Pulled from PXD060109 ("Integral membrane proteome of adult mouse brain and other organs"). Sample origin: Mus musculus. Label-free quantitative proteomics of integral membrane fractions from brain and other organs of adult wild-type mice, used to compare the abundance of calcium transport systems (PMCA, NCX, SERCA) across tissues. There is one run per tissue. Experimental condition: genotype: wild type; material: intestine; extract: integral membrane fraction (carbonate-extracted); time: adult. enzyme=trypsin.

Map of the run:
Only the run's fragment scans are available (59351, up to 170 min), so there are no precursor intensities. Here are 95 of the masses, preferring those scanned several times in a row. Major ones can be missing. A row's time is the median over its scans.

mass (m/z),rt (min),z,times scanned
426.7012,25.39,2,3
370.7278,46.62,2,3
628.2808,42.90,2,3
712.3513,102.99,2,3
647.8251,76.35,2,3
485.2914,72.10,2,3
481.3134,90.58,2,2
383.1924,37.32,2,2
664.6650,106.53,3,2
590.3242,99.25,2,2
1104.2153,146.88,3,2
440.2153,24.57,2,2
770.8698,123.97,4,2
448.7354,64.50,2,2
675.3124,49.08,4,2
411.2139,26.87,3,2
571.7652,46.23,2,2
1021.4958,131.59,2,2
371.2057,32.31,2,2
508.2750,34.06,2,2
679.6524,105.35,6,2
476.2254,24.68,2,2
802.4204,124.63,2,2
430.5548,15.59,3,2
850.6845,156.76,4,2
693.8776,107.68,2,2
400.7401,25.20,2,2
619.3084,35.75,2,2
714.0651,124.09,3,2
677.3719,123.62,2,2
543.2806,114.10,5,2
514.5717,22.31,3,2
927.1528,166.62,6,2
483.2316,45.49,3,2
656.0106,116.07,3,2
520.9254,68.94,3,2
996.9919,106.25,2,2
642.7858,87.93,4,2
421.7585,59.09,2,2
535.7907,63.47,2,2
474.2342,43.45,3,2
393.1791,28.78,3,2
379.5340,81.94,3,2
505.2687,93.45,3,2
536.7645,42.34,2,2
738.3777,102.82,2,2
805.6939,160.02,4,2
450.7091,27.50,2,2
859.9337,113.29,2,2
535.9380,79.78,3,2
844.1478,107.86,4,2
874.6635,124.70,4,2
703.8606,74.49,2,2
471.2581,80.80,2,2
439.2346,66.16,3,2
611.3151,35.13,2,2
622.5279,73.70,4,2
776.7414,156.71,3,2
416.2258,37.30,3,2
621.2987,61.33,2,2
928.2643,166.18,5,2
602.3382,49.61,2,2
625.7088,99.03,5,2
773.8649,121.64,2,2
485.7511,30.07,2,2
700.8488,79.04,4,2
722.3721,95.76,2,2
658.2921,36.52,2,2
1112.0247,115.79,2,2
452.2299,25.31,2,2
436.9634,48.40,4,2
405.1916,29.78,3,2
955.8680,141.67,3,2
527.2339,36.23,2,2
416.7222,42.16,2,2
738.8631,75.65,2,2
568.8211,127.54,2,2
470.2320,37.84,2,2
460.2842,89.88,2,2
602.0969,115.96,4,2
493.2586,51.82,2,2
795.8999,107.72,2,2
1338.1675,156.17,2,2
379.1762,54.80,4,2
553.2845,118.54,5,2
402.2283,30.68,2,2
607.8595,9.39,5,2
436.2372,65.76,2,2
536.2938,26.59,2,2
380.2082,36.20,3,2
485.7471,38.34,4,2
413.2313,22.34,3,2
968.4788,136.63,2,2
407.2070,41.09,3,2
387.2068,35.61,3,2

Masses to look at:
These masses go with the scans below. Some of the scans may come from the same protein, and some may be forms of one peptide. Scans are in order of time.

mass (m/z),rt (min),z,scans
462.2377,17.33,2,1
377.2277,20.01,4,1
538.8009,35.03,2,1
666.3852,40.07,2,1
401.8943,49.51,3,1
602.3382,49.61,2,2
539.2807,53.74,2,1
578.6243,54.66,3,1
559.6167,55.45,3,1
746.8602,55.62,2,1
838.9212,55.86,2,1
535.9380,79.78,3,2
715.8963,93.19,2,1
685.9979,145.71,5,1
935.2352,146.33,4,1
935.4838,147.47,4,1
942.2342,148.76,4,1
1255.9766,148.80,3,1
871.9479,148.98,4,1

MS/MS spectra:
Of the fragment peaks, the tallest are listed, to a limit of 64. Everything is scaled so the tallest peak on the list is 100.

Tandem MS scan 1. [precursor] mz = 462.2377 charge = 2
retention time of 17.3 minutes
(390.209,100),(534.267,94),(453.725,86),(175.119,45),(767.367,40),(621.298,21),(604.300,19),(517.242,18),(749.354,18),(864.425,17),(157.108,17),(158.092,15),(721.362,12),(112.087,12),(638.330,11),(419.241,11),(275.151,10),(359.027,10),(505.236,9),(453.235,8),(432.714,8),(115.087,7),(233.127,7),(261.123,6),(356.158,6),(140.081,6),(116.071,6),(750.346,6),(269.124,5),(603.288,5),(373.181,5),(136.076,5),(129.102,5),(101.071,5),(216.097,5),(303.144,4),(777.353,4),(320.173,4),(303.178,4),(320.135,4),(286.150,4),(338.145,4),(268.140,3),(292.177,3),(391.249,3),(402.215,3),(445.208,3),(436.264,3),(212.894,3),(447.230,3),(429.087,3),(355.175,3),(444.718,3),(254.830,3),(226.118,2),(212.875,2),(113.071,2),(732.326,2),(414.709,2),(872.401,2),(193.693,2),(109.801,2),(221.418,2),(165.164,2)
Labelled peaks: 175.119 (y1 +R), 303.178 (y2 +Q), 390.209 (y3 +S), 505.236 (y4 +D), 604.300 (y5 +V), 767.367 (y6 +Y), 320.173 (b2 +RY), 419.241 (b3 +V), 534.267 (b4 +D), 621.298 (b5 +S), 749.354 (b6 +Q), 157.108 (y1-H2O), 158.092 (y1-NH3), 286.150 (y2-NH3), 373.181 (y3-NH3), 750.346 (y6-NH3), 303.144 (b2-NH3), 402.215 (b3-NH3), 517.242 (b4-NH3), 603.288 (b5-H2O), 732.326 (b6-NH3), 292.177 (a2), 391.249 (a3), 721.362 (a6), 453.235 (precursor-H2O++), 453.725 (precursor-NH3++), 216.097 (int(SQ)), 101.071 (immonium Q), 112.087 (immonium R-NH3), 136.076 (immonium Y)
Candidate: RYVDSQR (99%)

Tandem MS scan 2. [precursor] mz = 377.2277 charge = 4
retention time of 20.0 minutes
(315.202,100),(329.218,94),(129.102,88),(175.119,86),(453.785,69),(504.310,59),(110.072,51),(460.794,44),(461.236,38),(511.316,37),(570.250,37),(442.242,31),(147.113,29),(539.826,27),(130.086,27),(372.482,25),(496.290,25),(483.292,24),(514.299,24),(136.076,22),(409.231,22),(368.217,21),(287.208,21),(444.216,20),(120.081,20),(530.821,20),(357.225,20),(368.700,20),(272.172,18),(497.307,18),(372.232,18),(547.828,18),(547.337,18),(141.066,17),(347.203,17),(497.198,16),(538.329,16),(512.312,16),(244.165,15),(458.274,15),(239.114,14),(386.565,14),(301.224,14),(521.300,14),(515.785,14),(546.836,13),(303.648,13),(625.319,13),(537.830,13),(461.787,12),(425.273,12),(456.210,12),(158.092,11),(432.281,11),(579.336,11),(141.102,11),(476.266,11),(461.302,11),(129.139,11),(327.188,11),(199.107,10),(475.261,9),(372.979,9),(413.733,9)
Labelled peaks: -
Candidate: not identified

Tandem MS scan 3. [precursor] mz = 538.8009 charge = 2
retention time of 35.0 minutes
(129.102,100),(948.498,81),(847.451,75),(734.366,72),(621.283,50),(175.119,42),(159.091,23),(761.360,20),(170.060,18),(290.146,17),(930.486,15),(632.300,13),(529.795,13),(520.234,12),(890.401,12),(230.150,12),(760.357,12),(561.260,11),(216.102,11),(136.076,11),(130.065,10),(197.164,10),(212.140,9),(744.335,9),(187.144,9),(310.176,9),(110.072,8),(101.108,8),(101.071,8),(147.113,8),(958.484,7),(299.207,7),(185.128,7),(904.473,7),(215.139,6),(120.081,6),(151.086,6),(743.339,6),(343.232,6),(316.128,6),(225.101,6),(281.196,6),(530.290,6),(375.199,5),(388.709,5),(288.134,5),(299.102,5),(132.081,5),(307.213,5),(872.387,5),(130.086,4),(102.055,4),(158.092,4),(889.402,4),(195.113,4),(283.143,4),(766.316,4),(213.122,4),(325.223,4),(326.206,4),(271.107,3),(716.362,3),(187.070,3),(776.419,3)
Labelled peaks: 175.119 (y1 +R), 290.146 (y2 +D), 520.234 (y4 +TE), 621.283 (y5 +T), 734.366 (y6 +L), 847.451 (y7 +I), 948.498 (y8 +T), 230.150 (b2 +KT), 343.232 (b3 +I), 158.092 (y1-NH3), 716.362 (y6-H2O), 930.486 (y8-H2O), 212.140 (b2-H2O), 213.122 (b2-NH3), 325.223 (b3-H2O), 326.206 (b3-NH3), 101.108 (a1), 529.795 (precursor-H2O++), 530.290 (precursor-NH3++), 187.144 (int(TI-CO)), 215.139 (int(TI)), 102.055 (immonium E)
Candidate: KTILTTEDR (99%)

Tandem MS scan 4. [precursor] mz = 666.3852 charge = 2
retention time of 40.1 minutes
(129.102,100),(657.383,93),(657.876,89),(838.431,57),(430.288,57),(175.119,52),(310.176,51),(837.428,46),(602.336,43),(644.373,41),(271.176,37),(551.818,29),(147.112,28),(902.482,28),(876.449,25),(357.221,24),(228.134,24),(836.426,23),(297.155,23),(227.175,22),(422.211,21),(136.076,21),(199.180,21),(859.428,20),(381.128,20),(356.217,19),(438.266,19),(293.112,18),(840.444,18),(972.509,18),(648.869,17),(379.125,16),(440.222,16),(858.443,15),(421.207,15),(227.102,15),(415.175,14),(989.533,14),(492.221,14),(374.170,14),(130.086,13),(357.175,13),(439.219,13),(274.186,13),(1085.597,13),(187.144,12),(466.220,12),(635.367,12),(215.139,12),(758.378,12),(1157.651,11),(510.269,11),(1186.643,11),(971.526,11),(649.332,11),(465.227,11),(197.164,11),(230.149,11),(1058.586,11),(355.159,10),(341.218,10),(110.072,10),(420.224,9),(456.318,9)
Relative to scan 3, this peptide measures about 255.17 Da heavier. Shared peaks include scan 3's b2 and y1. Shifted by that mass: scan 3's y5 to 876.449 (y7 here), y6 to 989.533 (y8 here).
Labelled peaks: 175.119 (y1 +R), 274.186 (y2 +V), 430.288 (y3 +R), 876.449 (y7), 989.533 (y8 +L), 551.818 (y9++ +I), 602.336 (y10++ +T), 230.149 (b2 +KT), 456.318 (b4 +IL), 902.482 (b8), 1058.586 (b9 +R), 1157.651 (b10 +V), 758.378 (y6-NH3), 858.443 (y7-H2O), 859.428 (y7-NH3), 971.526 (y8-H2O), 972.509 (y8-NH3), 1085.597 (y9-NH3), 1186.643 (y10-NH3), 657.383 (precursor-H2O++), 657.876 (precursor-NH3++)
Candidate: KTILTTEDRVR (99%)

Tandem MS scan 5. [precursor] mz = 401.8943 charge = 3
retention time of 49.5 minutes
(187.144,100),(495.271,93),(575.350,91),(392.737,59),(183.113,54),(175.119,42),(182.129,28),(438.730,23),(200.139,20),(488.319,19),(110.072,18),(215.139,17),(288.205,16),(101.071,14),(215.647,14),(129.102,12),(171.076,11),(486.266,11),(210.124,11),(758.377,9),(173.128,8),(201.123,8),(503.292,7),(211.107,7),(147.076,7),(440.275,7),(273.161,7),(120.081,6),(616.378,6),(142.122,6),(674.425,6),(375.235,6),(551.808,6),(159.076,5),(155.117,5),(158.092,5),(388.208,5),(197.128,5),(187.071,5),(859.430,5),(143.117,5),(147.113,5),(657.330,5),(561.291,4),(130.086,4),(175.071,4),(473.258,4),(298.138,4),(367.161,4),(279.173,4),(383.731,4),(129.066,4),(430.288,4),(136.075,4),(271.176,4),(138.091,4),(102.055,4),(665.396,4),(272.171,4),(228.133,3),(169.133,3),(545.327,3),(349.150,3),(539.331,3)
Compared with scan 4, the neutral mass is about 128.09 Da lighter. The peaks in common include that scan's y1, y3 and y9++.
Labelled peaks: 175.119 (y1 +R), 430.288 (y3 +RV), 215.647 (y3++), 273.161 (y4++ +D), 388.208 (y6++ +TE), 438.730 (y7++ +T), 495.271 (y8++ +L), 551.808 (y9++ +I), 215.139 (b2 +TI), 158.092 (y1-NH3), 657.330 (y5-NH3), 758.377 (y6-NH3), 859.430 (y7-NH3), 486.266 (y8-H2O++), 197.128 (b2-H2O), 187.144 (a2), 102.055 (immonium E)
Candidate: TILTTEDRVR (99%)

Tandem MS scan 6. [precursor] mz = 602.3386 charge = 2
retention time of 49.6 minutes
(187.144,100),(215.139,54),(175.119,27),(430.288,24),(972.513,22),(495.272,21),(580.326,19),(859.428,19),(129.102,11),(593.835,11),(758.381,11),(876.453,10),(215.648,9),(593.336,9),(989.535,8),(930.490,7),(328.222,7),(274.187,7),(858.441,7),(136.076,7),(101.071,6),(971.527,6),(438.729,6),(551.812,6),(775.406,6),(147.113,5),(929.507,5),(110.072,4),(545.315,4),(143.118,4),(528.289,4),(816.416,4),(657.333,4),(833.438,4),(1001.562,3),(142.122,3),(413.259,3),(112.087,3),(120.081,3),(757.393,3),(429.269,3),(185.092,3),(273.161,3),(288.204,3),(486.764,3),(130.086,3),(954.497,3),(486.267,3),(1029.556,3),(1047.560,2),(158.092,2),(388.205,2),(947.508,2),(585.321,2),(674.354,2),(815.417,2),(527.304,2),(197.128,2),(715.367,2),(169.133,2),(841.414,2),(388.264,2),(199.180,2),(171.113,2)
Same neutral mass as scan 5, at another charge and at about the same time. Shared peaks include scan 5's b2, y1, y3, y6++, y7++, y8++ and y9++.
Labelled peaks: 175.119 (y1 +R), 274.187 (y2 +V), 430.288 (y3 +R), 545.315 (y4 +D), 674.354 (y5 +E), 775.406 (y6 +T), 388.205 (y6++), 876.453 (y7 +T), 438.729 (y7++), 989.535 (y8 +L), 495.272 (y8++), 551.812 (y9++ +I), 215.139 (b2 +TI), 328.222 (b3 +L), 429.269 (b4 +T), 930.490 (b8), 1029.556 (b9 +V), 158.092 (y1-NH3), 413.259 (y3-NH3), 527.304 (y4-H2O), 528.289 (y4-NH3), 657.333 (y5-NH3), 757.393 (y6-H2O), 758.381 (y6-NH3), 858.441 (y7-H2O), 859.428 (y7-NH3), 971.527 (y8-H2O), 972.513 (y8-NH3), 486.267 (y8-H2O++), 197.128 (b2-H2O), 187.144 (a2), 1001.562 (a9), 593.336 (precursor-H2O++), 112.087 (immonium R-NH3), 486.764 (y8-H2O++ isotope), 593.835 (precursor-H2O++ isotope)
Candidate: TILTTEDRVR (99%)

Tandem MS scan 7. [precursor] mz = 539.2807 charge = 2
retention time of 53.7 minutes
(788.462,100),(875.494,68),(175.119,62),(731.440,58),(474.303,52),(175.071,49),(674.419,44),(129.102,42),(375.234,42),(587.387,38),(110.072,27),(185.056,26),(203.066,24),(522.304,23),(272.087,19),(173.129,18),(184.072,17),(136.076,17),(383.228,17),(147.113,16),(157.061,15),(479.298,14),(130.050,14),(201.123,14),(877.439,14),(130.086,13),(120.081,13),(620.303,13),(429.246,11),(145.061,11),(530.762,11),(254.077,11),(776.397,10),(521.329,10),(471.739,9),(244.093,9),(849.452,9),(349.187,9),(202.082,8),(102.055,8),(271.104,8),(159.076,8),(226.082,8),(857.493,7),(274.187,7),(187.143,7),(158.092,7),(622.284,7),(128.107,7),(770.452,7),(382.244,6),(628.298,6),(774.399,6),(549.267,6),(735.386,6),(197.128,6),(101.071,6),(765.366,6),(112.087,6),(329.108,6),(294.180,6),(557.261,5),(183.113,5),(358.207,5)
Labelled peaks: 175.119 (y1 +R), 274.187 (y2 +V), 375.234 (y3 +T), 474.303 (y4 +V), 587.387 (y5 +L), 674.419 (y6 +S), 731.440 (y7 +G), 788.462 (y8 +G), 875.494 (y9 +S), 203.066 (b2 +DS), 158.092 (y1-NH3), 358.207 (y3-NH3), 770.452 (y8-H2O), 429.246 (y9-H2O++), 185.056 (b2-H2O), 272.087 (b3-H2O), 329.108 (b4-H2O), 175.071 (a2), 530.762 (precursor-NH3++), 145.061 (int(SG)), 173.129 (int(SL-CO)), 183.113 (int(SL-H2O)), 184.072 (int(SGG-H2O)), 201.123 (int(SL)), 202.082 (int(SGG)), 112.087 (immonium R-NH3)
Candidate: DSSGGSLVTVR (99%)

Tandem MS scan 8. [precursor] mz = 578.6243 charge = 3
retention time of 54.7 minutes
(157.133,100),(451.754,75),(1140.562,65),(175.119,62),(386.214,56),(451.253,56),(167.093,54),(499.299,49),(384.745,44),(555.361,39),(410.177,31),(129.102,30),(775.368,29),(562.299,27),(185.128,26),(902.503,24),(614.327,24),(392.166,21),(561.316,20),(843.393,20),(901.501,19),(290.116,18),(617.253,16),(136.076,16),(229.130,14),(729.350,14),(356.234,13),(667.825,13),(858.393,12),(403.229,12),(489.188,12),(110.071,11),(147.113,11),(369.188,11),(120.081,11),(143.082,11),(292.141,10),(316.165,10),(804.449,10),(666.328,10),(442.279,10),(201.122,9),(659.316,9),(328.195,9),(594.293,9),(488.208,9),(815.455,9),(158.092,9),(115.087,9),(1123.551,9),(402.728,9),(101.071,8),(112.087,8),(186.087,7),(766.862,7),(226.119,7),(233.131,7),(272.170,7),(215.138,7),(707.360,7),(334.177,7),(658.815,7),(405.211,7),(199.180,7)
Labelled peaks: 175.119 (y1 +R), 386.214 (y3 +PN), 499.299 (y4 +L), 614.327 (y5 +D), 729.350 (y6 +D), 843.393 (y7 +N), 1140.562 (y10 +PTV), 667.825 (y11++ +H[Carbamidomethyl]), 775.368 (y13++ +SQ), 185.128 (b2 +AL), 594.293 (b5 +SQH[Carbamidomethyl]), 158.092 (y1-NH3), 369.188 (y3-NH3), 658.815 (y11-H2O++), 659.316 (y11-NH3++), 766.862 (y13-NH3++), 157.133 (a2), 201.122 (int(LS)), 292.141 (int(H[Carbamidomethyl]P)), 392.166 (int(SQH[Carbamidomethyl]-H2O)), 410.177 (int(SQH[Carbamidomethyl])), 101.071 (immonium Q), 110.071 (immonium H), 112.087 (immonium R-NH3)
Candidate: ALSQH[Carbamidomethyl]PTVNDDLPNR (90%)

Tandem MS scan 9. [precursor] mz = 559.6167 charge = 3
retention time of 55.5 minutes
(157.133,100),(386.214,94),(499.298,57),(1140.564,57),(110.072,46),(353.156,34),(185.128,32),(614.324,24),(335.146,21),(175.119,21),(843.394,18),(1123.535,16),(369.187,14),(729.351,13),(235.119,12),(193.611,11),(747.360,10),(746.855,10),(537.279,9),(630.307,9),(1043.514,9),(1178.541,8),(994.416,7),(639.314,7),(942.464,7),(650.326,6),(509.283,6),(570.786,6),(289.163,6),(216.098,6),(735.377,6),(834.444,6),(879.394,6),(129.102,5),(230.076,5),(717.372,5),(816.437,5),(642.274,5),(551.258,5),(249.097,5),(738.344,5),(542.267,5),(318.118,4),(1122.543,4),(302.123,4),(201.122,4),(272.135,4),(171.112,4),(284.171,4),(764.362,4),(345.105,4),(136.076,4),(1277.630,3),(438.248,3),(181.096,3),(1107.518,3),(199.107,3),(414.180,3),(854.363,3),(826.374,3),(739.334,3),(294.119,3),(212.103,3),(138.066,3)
Compared with scan 8, this peptide measures about 57.02 Da lighter. The peaks in common include that scan's b2, y1, y3, y4, y5, y6, y7 and y10. Shifted by that mass, divided by the ion's charge: that scan's b5 to 537.279, y11++ to 639.314, y13++ to 746.855.
Labelled peaks: 175.119 (y1 +R), 289.163 (y2 +N), 386.214 (y3 +P), 193.611 (y3++), 499.298 (y4 +L), 614.324 (y5 +D), 729.351 (y6 +D), 843.394 (y7 +N), 942.464 (y8 +V), 1043.514 (y9 +T), 1140.564 (y10 +P), 570.786 (y10++), 1277.630 (y11 +H), 639.314 (y11++), 746.855 (y13++ +SQ), 185.128 (b2 +AL), 537.279 (b5 +SQH), 735.377 (b7 +PT), 834.444 (b8 +V), 1178.541 (b11 +NDD), 272.135 (y2-NH3), 369.187 (y3-NH3), 826.374 (y7-NH3), 1122.543 (y10-H2O), 1123.535 (y10-NH3), 630.307 (y11-H2O++), 738.344 (y13-NH3++), 717.372 (b7-H2O), 816.437 (b8-H2O), 157.133 (a2), 509.283 (a5), 171.112 (int(PT-CO)), 181.096 (int(PT-H2O)), 199.107 (int(PT)), 201.122 (int(LS)), 212.103 (int(PN)), 216.098 (int(SQ)), 230.076 (int(ND)), 235.119 (int(HP)), 335.146 (int(SQH-H2O)), 345.105 (int(NDD)), 353.156 (int(SQH)), 642.274 (int(PTVNDD)), 110.072 (immonium H), 747.360 (y13++ isotope)
Candidate: ALSQHPTVNDDLPNR (99%)

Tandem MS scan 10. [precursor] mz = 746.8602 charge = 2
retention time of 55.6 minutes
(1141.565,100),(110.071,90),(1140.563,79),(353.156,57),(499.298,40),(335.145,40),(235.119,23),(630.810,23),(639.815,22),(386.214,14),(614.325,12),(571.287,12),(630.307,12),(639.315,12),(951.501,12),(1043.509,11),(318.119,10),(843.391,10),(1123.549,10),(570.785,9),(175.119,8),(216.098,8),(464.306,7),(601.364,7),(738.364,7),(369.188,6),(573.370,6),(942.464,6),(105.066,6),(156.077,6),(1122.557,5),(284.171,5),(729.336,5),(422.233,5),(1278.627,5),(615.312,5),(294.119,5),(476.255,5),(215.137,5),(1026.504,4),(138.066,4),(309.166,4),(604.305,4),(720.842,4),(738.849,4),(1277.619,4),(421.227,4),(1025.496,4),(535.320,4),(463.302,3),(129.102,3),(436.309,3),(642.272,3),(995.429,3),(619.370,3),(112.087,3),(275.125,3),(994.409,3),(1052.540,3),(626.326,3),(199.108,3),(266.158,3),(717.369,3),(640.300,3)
Against scan 9, this peptide measures about 184.12 Da lighter. Shared peaks include scan 9's y5, y7, y8, y9, y10, y10++, y11 and y11++. Moved by the same mass: scan 9's b5 to 353.156 (b3 here).
Labelled peaks: 175.119 (y1 +R), 386.214 (y3 +PN), 499.298 (y4 +L), 614.325 (y5 +D), 843.391 (y7 +ND), 942.464 (y8 +V), 1043.509 (y9 +T), 1140.563 (y10 +P), 570.785 (y10++), 1277.619 (y11 +H), 639.315 (y11++), 216.098 (b2 +SQ), 353.156 (b3 +H), 369.188 (y3-NH3), 1025.496 (y9-H2O), 1122.557 (y10-H2O), 630.307 (y11-H2O++), 335.145 (b3-H2O), 199.108 (int(PT)), 235.119 (int(HP)), 642.272 (int(PTVNDD)), 110.071 (immonium H), 112.087 (immonium R-NH3), 571.287 (y10++ isotope), 1026.504 (y9-H2O isotope), 1141.565 (y10 isotope), 1278.627 (y11 isotope)
Candidate: SQHPTVNDDLPNR (99%)

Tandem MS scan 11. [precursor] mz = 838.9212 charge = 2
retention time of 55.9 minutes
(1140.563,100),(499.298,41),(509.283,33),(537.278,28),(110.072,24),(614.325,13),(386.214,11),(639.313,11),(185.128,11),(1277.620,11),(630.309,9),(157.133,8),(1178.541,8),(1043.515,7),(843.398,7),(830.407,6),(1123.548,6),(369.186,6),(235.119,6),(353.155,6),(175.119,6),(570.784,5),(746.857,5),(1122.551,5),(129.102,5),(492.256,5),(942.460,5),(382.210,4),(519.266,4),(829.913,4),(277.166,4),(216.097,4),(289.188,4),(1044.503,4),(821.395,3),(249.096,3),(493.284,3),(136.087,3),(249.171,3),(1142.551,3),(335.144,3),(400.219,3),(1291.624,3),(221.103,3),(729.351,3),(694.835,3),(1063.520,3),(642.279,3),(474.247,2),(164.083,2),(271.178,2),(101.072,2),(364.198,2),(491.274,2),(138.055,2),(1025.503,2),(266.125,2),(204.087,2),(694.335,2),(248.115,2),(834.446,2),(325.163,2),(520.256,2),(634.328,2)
Same neutral mass as scan 9, in a different charge state and at about the same time. Recurring here: scan 9's y7, y8, y9, y10, y10++, y11, y11++ and y13++.
Labelled peaks: 175.119 (y1 +R), 386.214 (y3 +PN), 499.298 (y4 +L), 614.325 (y5 +D), 729.351 (y6 +D), 843.398 (y7 +N), 942.460 (y8 +V), 1043.515 (y9 +T), 1140.563 (y10 +P), 570.784 (y10++), 1277.620 (y11 +H), 639.313 (y11++), 746.857 (y13++ +SQ), 185.128 (b2 +AL), 400.219 (b4 +SQ), 537.278 (b5 +H), 634.328 (b6 +P), 834.446 (b8 +TV), 1063.520 (b10 +ND), 1178.541 (b11 +D), 1291.624 (b12 +L), 369.186 (y3-NH3), 1025.503 (y9-H2O), 1122.551 (y10-H2O), 630.309 (y11-H2O++), 694.335 (y12-H2O++), 382.210 (b4-H2O), 519.266 (b5-H2O), 520.256 (b5-NH3), 157.133 (a2), 509.283 (a5), 829.913 (precursor-H2O++), 830.407 (precursor-NH3++), 216.097 (int(SQ)), 235.119 (int(HP)), 266.125 (int(QH)), 335.144 (int(SQH-H2O)), 353.155 (int(SQH)), 101.072 (immonium Q), 110.072 (immonium H), 694.835 (y12-H2O++ isotope), 1123.548 (y10-H2O isotope)
Candidate: ALSQHPTVNDDLPNR (99%)

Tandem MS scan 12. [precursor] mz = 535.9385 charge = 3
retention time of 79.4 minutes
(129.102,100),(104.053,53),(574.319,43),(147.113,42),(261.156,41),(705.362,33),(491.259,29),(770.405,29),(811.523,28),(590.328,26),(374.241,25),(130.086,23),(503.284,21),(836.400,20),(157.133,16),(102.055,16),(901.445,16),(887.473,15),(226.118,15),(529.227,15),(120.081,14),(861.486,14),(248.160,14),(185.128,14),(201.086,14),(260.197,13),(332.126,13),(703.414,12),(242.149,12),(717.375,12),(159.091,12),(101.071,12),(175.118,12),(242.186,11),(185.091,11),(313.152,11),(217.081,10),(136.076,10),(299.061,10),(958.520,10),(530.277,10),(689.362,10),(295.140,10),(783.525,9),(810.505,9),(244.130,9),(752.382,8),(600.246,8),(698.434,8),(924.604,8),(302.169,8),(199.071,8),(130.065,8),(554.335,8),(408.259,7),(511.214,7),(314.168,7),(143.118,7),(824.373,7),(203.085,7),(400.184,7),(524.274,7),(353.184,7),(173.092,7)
Labelled peaks: 147.113 (y1 +K), 261.156 (y2 +N), 374.241 (y3 +I), 503.284 (y4 +E), 574.319 (y5 +A), 705.362 (y6 +M), 353.184 (y6++), 836.400 (y7 +M), 242.186 (b2 +KL), 554.335 (b5 +PSQ), 770.405 (b7 +SE), 901.445 (b8 +M), 129.102 (y1-H2O), 130.086 (y1-NH3), 244.130 (y2-NH3), 408.259 (b4-H2O), 295.140 (int(PSQ-H2O)), 313.152 (int(PSQ)), 314.168 (int(AEI)), 332.126 (int(MAE)), 400.184 (int(PSQS)), 529.227 (int(PSQSE)), 101.071 (immonium Q), 102.055 (immonium E), 104.053 (immonium M)
Candidate: KLPSQSEMMAEINK (99%)

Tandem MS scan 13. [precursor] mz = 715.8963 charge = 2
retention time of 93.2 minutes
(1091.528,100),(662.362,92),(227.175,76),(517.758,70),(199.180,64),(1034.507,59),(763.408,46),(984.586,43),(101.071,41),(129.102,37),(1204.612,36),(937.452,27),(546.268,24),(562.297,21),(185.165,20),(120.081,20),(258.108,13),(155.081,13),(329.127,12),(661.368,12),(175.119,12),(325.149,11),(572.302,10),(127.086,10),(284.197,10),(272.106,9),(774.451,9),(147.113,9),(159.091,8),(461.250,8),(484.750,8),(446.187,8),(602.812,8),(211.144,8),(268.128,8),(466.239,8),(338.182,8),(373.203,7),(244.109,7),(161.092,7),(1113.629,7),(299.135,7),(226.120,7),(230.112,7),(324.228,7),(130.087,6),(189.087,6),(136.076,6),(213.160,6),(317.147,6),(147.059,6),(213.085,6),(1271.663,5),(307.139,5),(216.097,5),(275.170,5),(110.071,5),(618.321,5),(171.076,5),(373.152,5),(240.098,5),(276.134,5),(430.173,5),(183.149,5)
Labelled peaks: 175.119 (y1 +R), 338.182 (y2 +Y), 466.239 (y3 +Q), 662.362 (y5 +PV), 763.408 (y6 +T), 937.452 (y7 +C[Propionamide]), 1034.507 (y8 +P), 517.758 (y8++), 1091.528 (y9 +G), 546.268 (y9++), 1204.612 (y10 +L), 602.812 (y10++), 227.175 (b2 +LL), 373.203 (y6-H2O++), 199.180 (a2), 127.086 (int(GP-CO)), 155.081 (int(GP)), 272.106 (int(PC[Propionamide])), 284.197 (int(LLG)), 329.127 (int(GPC[Propionamide])), 373.152 (int(PC[Propionamide]T)), 430.173 (int(GPC[Propionamide]T)), 101.071 (immonium Q), 136.076 (immonium Y)
Candidate: LLLGPC[Propionamide]TPVQYR (90%)

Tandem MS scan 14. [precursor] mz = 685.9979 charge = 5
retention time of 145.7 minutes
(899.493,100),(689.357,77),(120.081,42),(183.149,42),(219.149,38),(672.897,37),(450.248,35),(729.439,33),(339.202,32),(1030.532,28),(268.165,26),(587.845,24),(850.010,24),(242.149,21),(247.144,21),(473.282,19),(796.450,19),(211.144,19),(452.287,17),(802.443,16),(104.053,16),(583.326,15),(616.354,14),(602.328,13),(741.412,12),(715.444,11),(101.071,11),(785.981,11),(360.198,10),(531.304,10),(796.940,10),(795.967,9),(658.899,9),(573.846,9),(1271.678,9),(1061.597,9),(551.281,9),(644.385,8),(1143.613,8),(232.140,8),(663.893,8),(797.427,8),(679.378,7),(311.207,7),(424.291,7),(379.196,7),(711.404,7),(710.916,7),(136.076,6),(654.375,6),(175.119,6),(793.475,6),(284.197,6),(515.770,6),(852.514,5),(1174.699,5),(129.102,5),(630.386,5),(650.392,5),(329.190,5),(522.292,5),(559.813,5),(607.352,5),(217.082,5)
Labelled peaks: 175.119 (y1 +R), 232.140 (y2 +G), 360.198 (y3 +Q), 473.282 (y4 +L), 602.328 (y5 +E), 689.357 (y6 +S), 802.443 (y7 +I), 899.493 (y8 +P), 450.248 (y8++), 1030.532 (y9 +M), 515.770 (y9++), 1143.613 (y10 +I), 1271.678 (y12 +GA), 741.412 (y14++ +PL), 247.144 (b2 +VF), 797.427 (b7), 654.375 (b12++), 710.916 (b13++ +I), 795.967 (b15++ +IG), 852.514 (b16++ +L), 219.149 (a2), 183.149 (int(PL-CO)), 211.144 (int(PL)), 217.082 (int(SE)), 242.149 (int(IQ)), 268.165 (int(PLG)), 284.197 (int(IIG)), 339.202 (int(IQP)), 452.287 (int(LIQP)), 551.281 (int(PPNLE)), 583.326 (int(PLGAIM)), 679.378 (int(PPNLEK)), 101.071 (immonium Q), 104.053 (immonium M), 120.081 (immonium F)
Candidate: VFPPNLEKPTLAIIGLIQPLGAIMPISELQGR (99%)

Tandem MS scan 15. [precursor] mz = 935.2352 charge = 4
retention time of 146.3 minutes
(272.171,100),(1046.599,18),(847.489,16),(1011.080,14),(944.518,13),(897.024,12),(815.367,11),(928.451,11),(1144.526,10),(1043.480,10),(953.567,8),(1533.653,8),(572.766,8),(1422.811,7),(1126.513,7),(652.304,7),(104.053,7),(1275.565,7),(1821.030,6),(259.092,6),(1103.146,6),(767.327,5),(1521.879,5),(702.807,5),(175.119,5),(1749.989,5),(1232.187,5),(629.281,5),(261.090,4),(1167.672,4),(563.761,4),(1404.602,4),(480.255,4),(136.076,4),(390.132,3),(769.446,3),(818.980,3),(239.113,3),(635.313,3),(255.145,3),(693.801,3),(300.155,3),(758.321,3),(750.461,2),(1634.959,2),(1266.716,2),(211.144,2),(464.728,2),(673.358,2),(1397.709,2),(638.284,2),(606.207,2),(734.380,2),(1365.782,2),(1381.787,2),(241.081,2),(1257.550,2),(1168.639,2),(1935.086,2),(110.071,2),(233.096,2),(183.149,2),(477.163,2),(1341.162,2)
Labelled peaks: 175.119 (y1 +R), 272.171 (y2 +P), 635.313 (y5 +FTD), 734.380 (y6 +V), 944.518 (y8 +PL), 1381.787 (y12), 769.446 (y13++ +R), 818.980 (y14++ +V), 847.489 (y15++ +G), 897.024 (y16++ +V), 953.567 (y17++ +L), 1011.080 (y18++ +D), 1046.599 (y19++ +A), 1103.146 (y20++ +I), 1167.672 (y21++ +E), 1232.187 (y22++ +E), 239.113 (b2 +HT), 480.255 (b4 +IQ), 652.304 (b6 +GD), 815.367 (b7 +Y), 928.451 (b8 +I), 464.728 (b8++), 1043.480 (b9 +D), 1144.526 (b10 +T), 572.766 (b10++), 1275.565 (b11 +M), 638.284 (b11++), 1404.602 (b12 +E), 702.807 (b12++), 1533.653 (b13 +E), 767.327 (b13++), 1341.162 (b24++), 1397.709 (b25++ +L), 255.145 (y2-NH3), 1266.716 (y11-H2O), 1126.513 (b10-H2O), 563.761 (b10-H2O++), 1257.550 (b11-H2O), 629.281 (b11-H2O++), 693.801 (b12-H2O++), 758.321 (b13-H2O++), 183.149 (int(LP-CO)), 211.144 (int(LP)), 233.096 (int(TM)), 241.081 (int(EE-H2O)), 259.092 (int(EE)), 261.090 (int(ME)), 300.155 (int(IAD)), 390.132 (int(MEE)), 477.163 (int(DTME)), 673.358 (int(PLVFTD)), 104.053 (immonium M), 110.071 (immonium H), 136.076 (immonium Y)
Candidate: HTIQGDYIDTMEEIADLVGVRPNILPLVFTDPR (99%)

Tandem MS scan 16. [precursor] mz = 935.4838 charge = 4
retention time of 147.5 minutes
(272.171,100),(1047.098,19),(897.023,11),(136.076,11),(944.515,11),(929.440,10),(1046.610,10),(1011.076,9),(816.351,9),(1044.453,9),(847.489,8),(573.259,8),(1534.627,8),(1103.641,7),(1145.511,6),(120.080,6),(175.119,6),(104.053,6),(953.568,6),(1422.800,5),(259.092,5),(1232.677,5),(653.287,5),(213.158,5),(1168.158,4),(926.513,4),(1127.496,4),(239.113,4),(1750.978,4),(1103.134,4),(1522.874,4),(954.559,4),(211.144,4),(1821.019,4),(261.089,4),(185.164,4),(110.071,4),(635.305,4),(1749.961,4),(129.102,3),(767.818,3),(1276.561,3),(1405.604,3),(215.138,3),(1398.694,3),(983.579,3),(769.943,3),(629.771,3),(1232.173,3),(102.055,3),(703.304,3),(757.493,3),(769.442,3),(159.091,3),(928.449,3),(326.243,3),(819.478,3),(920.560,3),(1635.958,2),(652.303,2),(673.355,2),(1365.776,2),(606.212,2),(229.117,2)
Compared with scan 15, the neutral mass is about 0.99 Da heavier. Shared peaks include that scan's y13++, y15++, y16++, y17++, y18++, y19++, y20++ and y22++. Moved by the same mass: that scan's b6 to 653.287, b7 to 816.351, b8 to 929.440, b9 to 1044.453, b10 to 1145.511.
Labelled peaks: 175.119 (y1 +R), 272.171 (y2 +P), 635.305 (y5 +FTD), 944.515 (y8 +PLV), 769.442 (y13++), 847.489 (y15++ +GV), 897.023 (y16++ +V), 953.568 (y17++ +L), 1011.076 (y18++ +D), 1046.610 (y19++ +A), 1103.134 (y20++ +I), 1232.173 (y22++ +EE), 239.113 (b2 +HT), 653.287 (b6), 816.351 (b7 +Y), 929.440 (b8 +I), 1044.453 (b9 +D), 1145.511 (b10 +T), 573.259 (b10++), 1276.561 (b11 +M), 1405.604 (b12 +E), 703.304 (b12++), 1534.627 (b13 +E), 767.818 (b13++), 926.513 (y8-H2O), 1127.496 (b10-H2O), 629.771 (b11-H2O++), 185.164 (int(LV-CO)), 211.144 (int(LP)), 213.158 (int(LV)), 215.138 (int(TI)), 229.117 (int(ID)), 259.092 (int(EE)), 261.089 (int(ME)), 673.355 (int(PLVFTD)), 102.055 (immonium E), 104.053 (immonium M), 110.071 (immonium H), 120.080 (immonium F), 136.076 (immonium Y), 769.943 (y13++ isotope), 1103.641 (y20++ isotope), 1232.677 (y22++ isotope)
Candidate: HTIQ[Deamidated]GDYIDTMEEIADLVGVRPNILPLVFTDPR (90%)

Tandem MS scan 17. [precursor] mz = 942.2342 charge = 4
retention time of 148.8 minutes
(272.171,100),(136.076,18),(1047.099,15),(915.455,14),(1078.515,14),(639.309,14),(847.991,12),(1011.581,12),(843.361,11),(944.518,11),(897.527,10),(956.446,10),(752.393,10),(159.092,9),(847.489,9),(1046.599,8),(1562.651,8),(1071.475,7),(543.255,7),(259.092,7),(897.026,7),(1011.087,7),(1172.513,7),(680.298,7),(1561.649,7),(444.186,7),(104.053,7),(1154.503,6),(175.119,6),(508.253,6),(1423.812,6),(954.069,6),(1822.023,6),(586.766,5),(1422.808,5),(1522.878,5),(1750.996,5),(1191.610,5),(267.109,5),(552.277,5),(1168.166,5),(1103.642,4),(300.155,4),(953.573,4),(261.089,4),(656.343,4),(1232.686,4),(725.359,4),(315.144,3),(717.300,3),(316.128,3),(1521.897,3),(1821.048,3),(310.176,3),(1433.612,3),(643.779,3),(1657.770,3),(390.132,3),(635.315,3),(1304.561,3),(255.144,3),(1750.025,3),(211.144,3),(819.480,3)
Compared with scan 15, this peptide measures about 28.00 Da heavier. Shared peaks include scan 15's y2, y5, y8, y15++, y16++, y17++, y18++ and y19++. Shifted by that mass: that scan's b2 to 267.109, b4 to 508.253, b6 to 680.298, b7 to 843.361, b8 to 956.446.
Labelled peaks: 175.119 (y1 +R), 272.171 (y2 +P), 635.315 (y5 +FTD), 944.518 (y8 +PLV), 847.489 (y15++), 897.026 (y16++ +V), 953.573 (y17++ +L), 1011.087 (y18++ +D), 1046.599 (y19++ +A), 267.109 (b2 +[Formyl]-HT), 508.253 (b4 +IQ), 680.298 (b6 +GD), 843.361 (b7 +Y), 956.446 (b8 +I), 1071.475 (b9 +D), 1172.513 (b10 +T), 586.766 (b10++), 1561.649 (b13 +MEE), 255.144 (y2-NH3), 1154.503 (b10-H2O), 211.144 (int(LP)), 259.092 (int(EE)), 261.089 (int(ME)), 300.155 (int(IAD)), 390.132 (int(MEE)), 104.053 (immonium M), 136.076 (immonium Y), 847.991 (y15++ isotope), 897.527 (y16++ isotope), 954.069 (y17++ isotope), 1011.581 (y18++ isotope), 1047.099 (y19++ isotope), 1562.651 (b13 isotope)
Candidate: [Formyl]-HTIQGDYIDTMEEIADLVGVRPNILPLVFTDPR (55%); else HT[Formyl]IQGDYIDTMEEIADLVGVRPNILPLVFTDPR (30%); else other (15%)
The site of the modification is ambiguous.

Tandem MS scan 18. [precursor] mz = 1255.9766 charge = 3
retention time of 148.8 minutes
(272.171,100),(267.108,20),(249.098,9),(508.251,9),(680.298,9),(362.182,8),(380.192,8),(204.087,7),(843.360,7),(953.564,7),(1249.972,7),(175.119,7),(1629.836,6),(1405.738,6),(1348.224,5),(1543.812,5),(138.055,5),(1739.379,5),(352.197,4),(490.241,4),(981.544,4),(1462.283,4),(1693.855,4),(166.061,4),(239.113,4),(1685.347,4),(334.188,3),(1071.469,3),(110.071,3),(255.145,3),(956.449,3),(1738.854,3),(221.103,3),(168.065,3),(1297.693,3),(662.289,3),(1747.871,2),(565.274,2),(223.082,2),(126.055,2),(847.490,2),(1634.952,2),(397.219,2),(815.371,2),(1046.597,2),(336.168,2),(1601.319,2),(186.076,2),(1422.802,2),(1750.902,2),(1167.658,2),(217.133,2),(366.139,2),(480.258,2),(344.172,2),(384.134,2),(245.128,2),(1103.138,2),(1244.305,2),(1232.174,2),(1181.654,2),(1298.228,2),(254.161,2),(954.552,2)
Relative to scan 15, the neutral mass is about 28.00 Da heavier. The peaks in common include that scan's y1, y2, y15++, y17++, y19++, y20++, y21++ and y22++. Shifted by that mass: scan 15's b2 to 267.108, b4 to 508.251, b6 to 680.298, b7 to 843.360, b8 to 956.449.
Labelled peaks: 175.119 (y1 +R), 272.171 (y2 +P), 847.490 (y15++), 953.564 (y17++ +LV), 1046.597 (y19++ +AD), 1103.138 (y20++ +I), 1167.658 (y21++ +E), 1232.174 (y22++ +E), 1297.693 (y23++ +M), 1348.224 (y24++ +T), 1405.738 (y25++ +D), 1462.283 (y26++ +I), 1543.812 (y27++ +Y), 1601.319 (y28++ +D), 1629.836 (y29++ +G), 1693.855 (y30++ +Q), 166.061 (b1 +[Formyl]-H), 267.108 (b2 +T), 380.192 (b3 +I), 508.251 (b4 +Q), 565.274 (b5 +G), 680.298 (b6 +D), 843.360 (b7 +Y), 956.449 (b8 +I), 1071.469 (b9 +D), 1747.871 (b31++), 254.161 (y2-H2O), 255.145 (y2-NH3), 1685.347 (y30-NH3++), 249.098 (b2-H2O), 362.182 (b3-H2O), 490.241 (b4-H2O), 662.289 (b6-H2O), 239.113 (a2), 352.197 (a3), 480.258 (a4), 815.371 (a7), 1249.972 (precursor-H2O+++), 110.071 (immonium H)
Candidate: [Formyl]-HTIQGDYIDTMEEIADLVGVRPNILPLVFTDPR (90%)

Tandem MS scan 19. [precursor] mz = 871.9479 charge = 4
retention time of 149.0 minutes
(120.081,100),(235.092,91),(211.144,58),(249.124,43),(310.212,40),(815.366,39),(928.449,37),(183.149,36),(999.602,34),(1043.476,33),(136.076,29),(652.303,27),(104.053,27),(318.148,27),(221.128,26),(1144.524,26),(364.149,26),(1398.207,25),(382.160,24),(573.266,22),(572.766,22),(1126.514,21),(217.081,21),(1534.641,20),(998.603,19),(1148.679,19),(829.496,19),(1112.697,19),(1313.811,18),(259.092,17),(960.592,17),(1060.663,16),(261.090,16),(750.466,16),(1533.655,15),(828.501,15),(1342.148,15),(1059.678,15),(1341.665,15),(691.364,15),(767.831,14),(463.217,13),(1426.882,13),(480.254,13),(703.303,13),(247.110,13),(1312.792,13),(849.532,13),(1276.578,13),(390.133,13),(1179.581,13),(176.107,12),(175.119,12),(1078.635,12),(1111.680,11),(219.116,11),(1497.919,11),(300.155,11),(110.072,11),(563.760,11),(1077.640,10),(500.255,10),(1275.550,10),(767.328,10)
Compared with scan 15, this peptide measures about 253.15 Da lighter. Recurring here: scan 15's b6, b7, b8, b9, b10, b10++, b13 and b13++. Moved by the same mass: that scan's y5 to 382.160 (y3 here), y8 to 691.364 (y6 here).
Labelled peaks: 235.092 (y2 +TD), 382.160 (y3 +F), 691.364 (y6 +PLV), 480.254 (b4), 652.303 (b6 +GD), 815.366 (b7 +Y), 928.449 (b8 +I), 1043.476 (b9 +D), 1144.524 (b10 +T), 572.766 (b10++), 1533.655 (b13 +MEE), 767.328 (b13++), 217.081 (y2-H2O), 364.149 (y3-H2O), 463.217 (y4-H2O), 1126.514 (b10-H2O), 563.760 (b10-H2O++), 183.149 (int(LP-CO)), 211.144 (int(LP)), 221.128 (int(FT-CO)), 249.124 (int(FT)), 259.092 (int(EE)), 261.090 (int(ME)), 300.155 (int(IAD)), 310.212 (int(PLV)), 390.133 (int(MEE)), 104.053 (immonium M), 110.072 (immonium H), 120.081 (immonium F), 136.076 (immonium Y), 573.266 (b10++ isotope), 767.831 (b13++ isotope)
Candidate: HTIQGDYIDTMEEIADLVGVRPNILPLVFTD (90%)

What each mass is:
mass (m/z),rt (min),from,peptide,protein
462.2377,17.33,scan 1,RYVDSQR,Fmo5
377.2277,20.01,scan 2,unknown,-
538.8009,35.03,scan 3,KTILTTEDR,Fmo5
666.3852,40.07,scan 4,KTILTTEDRVR,Fmo5
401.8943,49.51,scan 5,TILTTEDRVR,Fmo5
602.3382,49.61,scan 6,TILTTEDRVR,Fmo5
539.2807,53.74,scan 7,DSSGGSLVTVR,Fmo5
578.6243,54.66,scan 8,ALSQH[Carbamidomethyl]PTVNDDLPNR,Fmo5
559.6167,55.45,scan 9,ALSQHPTVNDDLPNR,Fmo5
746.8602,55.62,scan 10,SQHPTVNDDLPNR,Fmo5
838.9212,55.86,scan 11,ALSQHPTVNDDLPNR,Fmo5
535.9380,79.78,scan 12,KLPSQSEMMAEINK,Fmo5
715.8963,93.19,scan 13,LLLGPC[Propionamide]TPVQYR,Fmo5
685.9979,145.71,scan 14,VFPPNLEKPTLAIIGLIQPLGAIMPISELQGR,Fmo5
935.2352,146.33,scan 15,HTIQGDYIDTMEEIADLVGVRPNILPLVFTDPR,Fmo5
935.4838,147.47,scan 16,HTIQ[Deamidated]GDYIDTMEEIADLVGVRPNILPLVFTDPR,Fmo5
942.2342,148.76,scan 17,[Formyl]-HTIQGDYIDTMEEIADLVGVRPNILPLVFTDPR (site uncertain),Fmo5
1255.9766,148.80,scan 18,[Formyl]-HTIQGDYIDTMEEIADLVGVRPNILPLVFTDPR,Fmo5
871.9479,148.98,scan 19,HTIQGDYIDTMEEIADLVGVRPNILPLVFTD,Fmo5

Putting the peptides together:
- Scans 1, 3, 4, 5, 6, 7, 8, 9, 10, 11, 12, 13, 14, 15, 16, 17, 18 and 19: 12 peptides of Flavin-containing monooxygenase 5 (Fmo5, P97872). These scans cover residues 278-292, 356-387, 398-411, 419-458, 463-474, 486-496 and 507-517 of its 533 residues.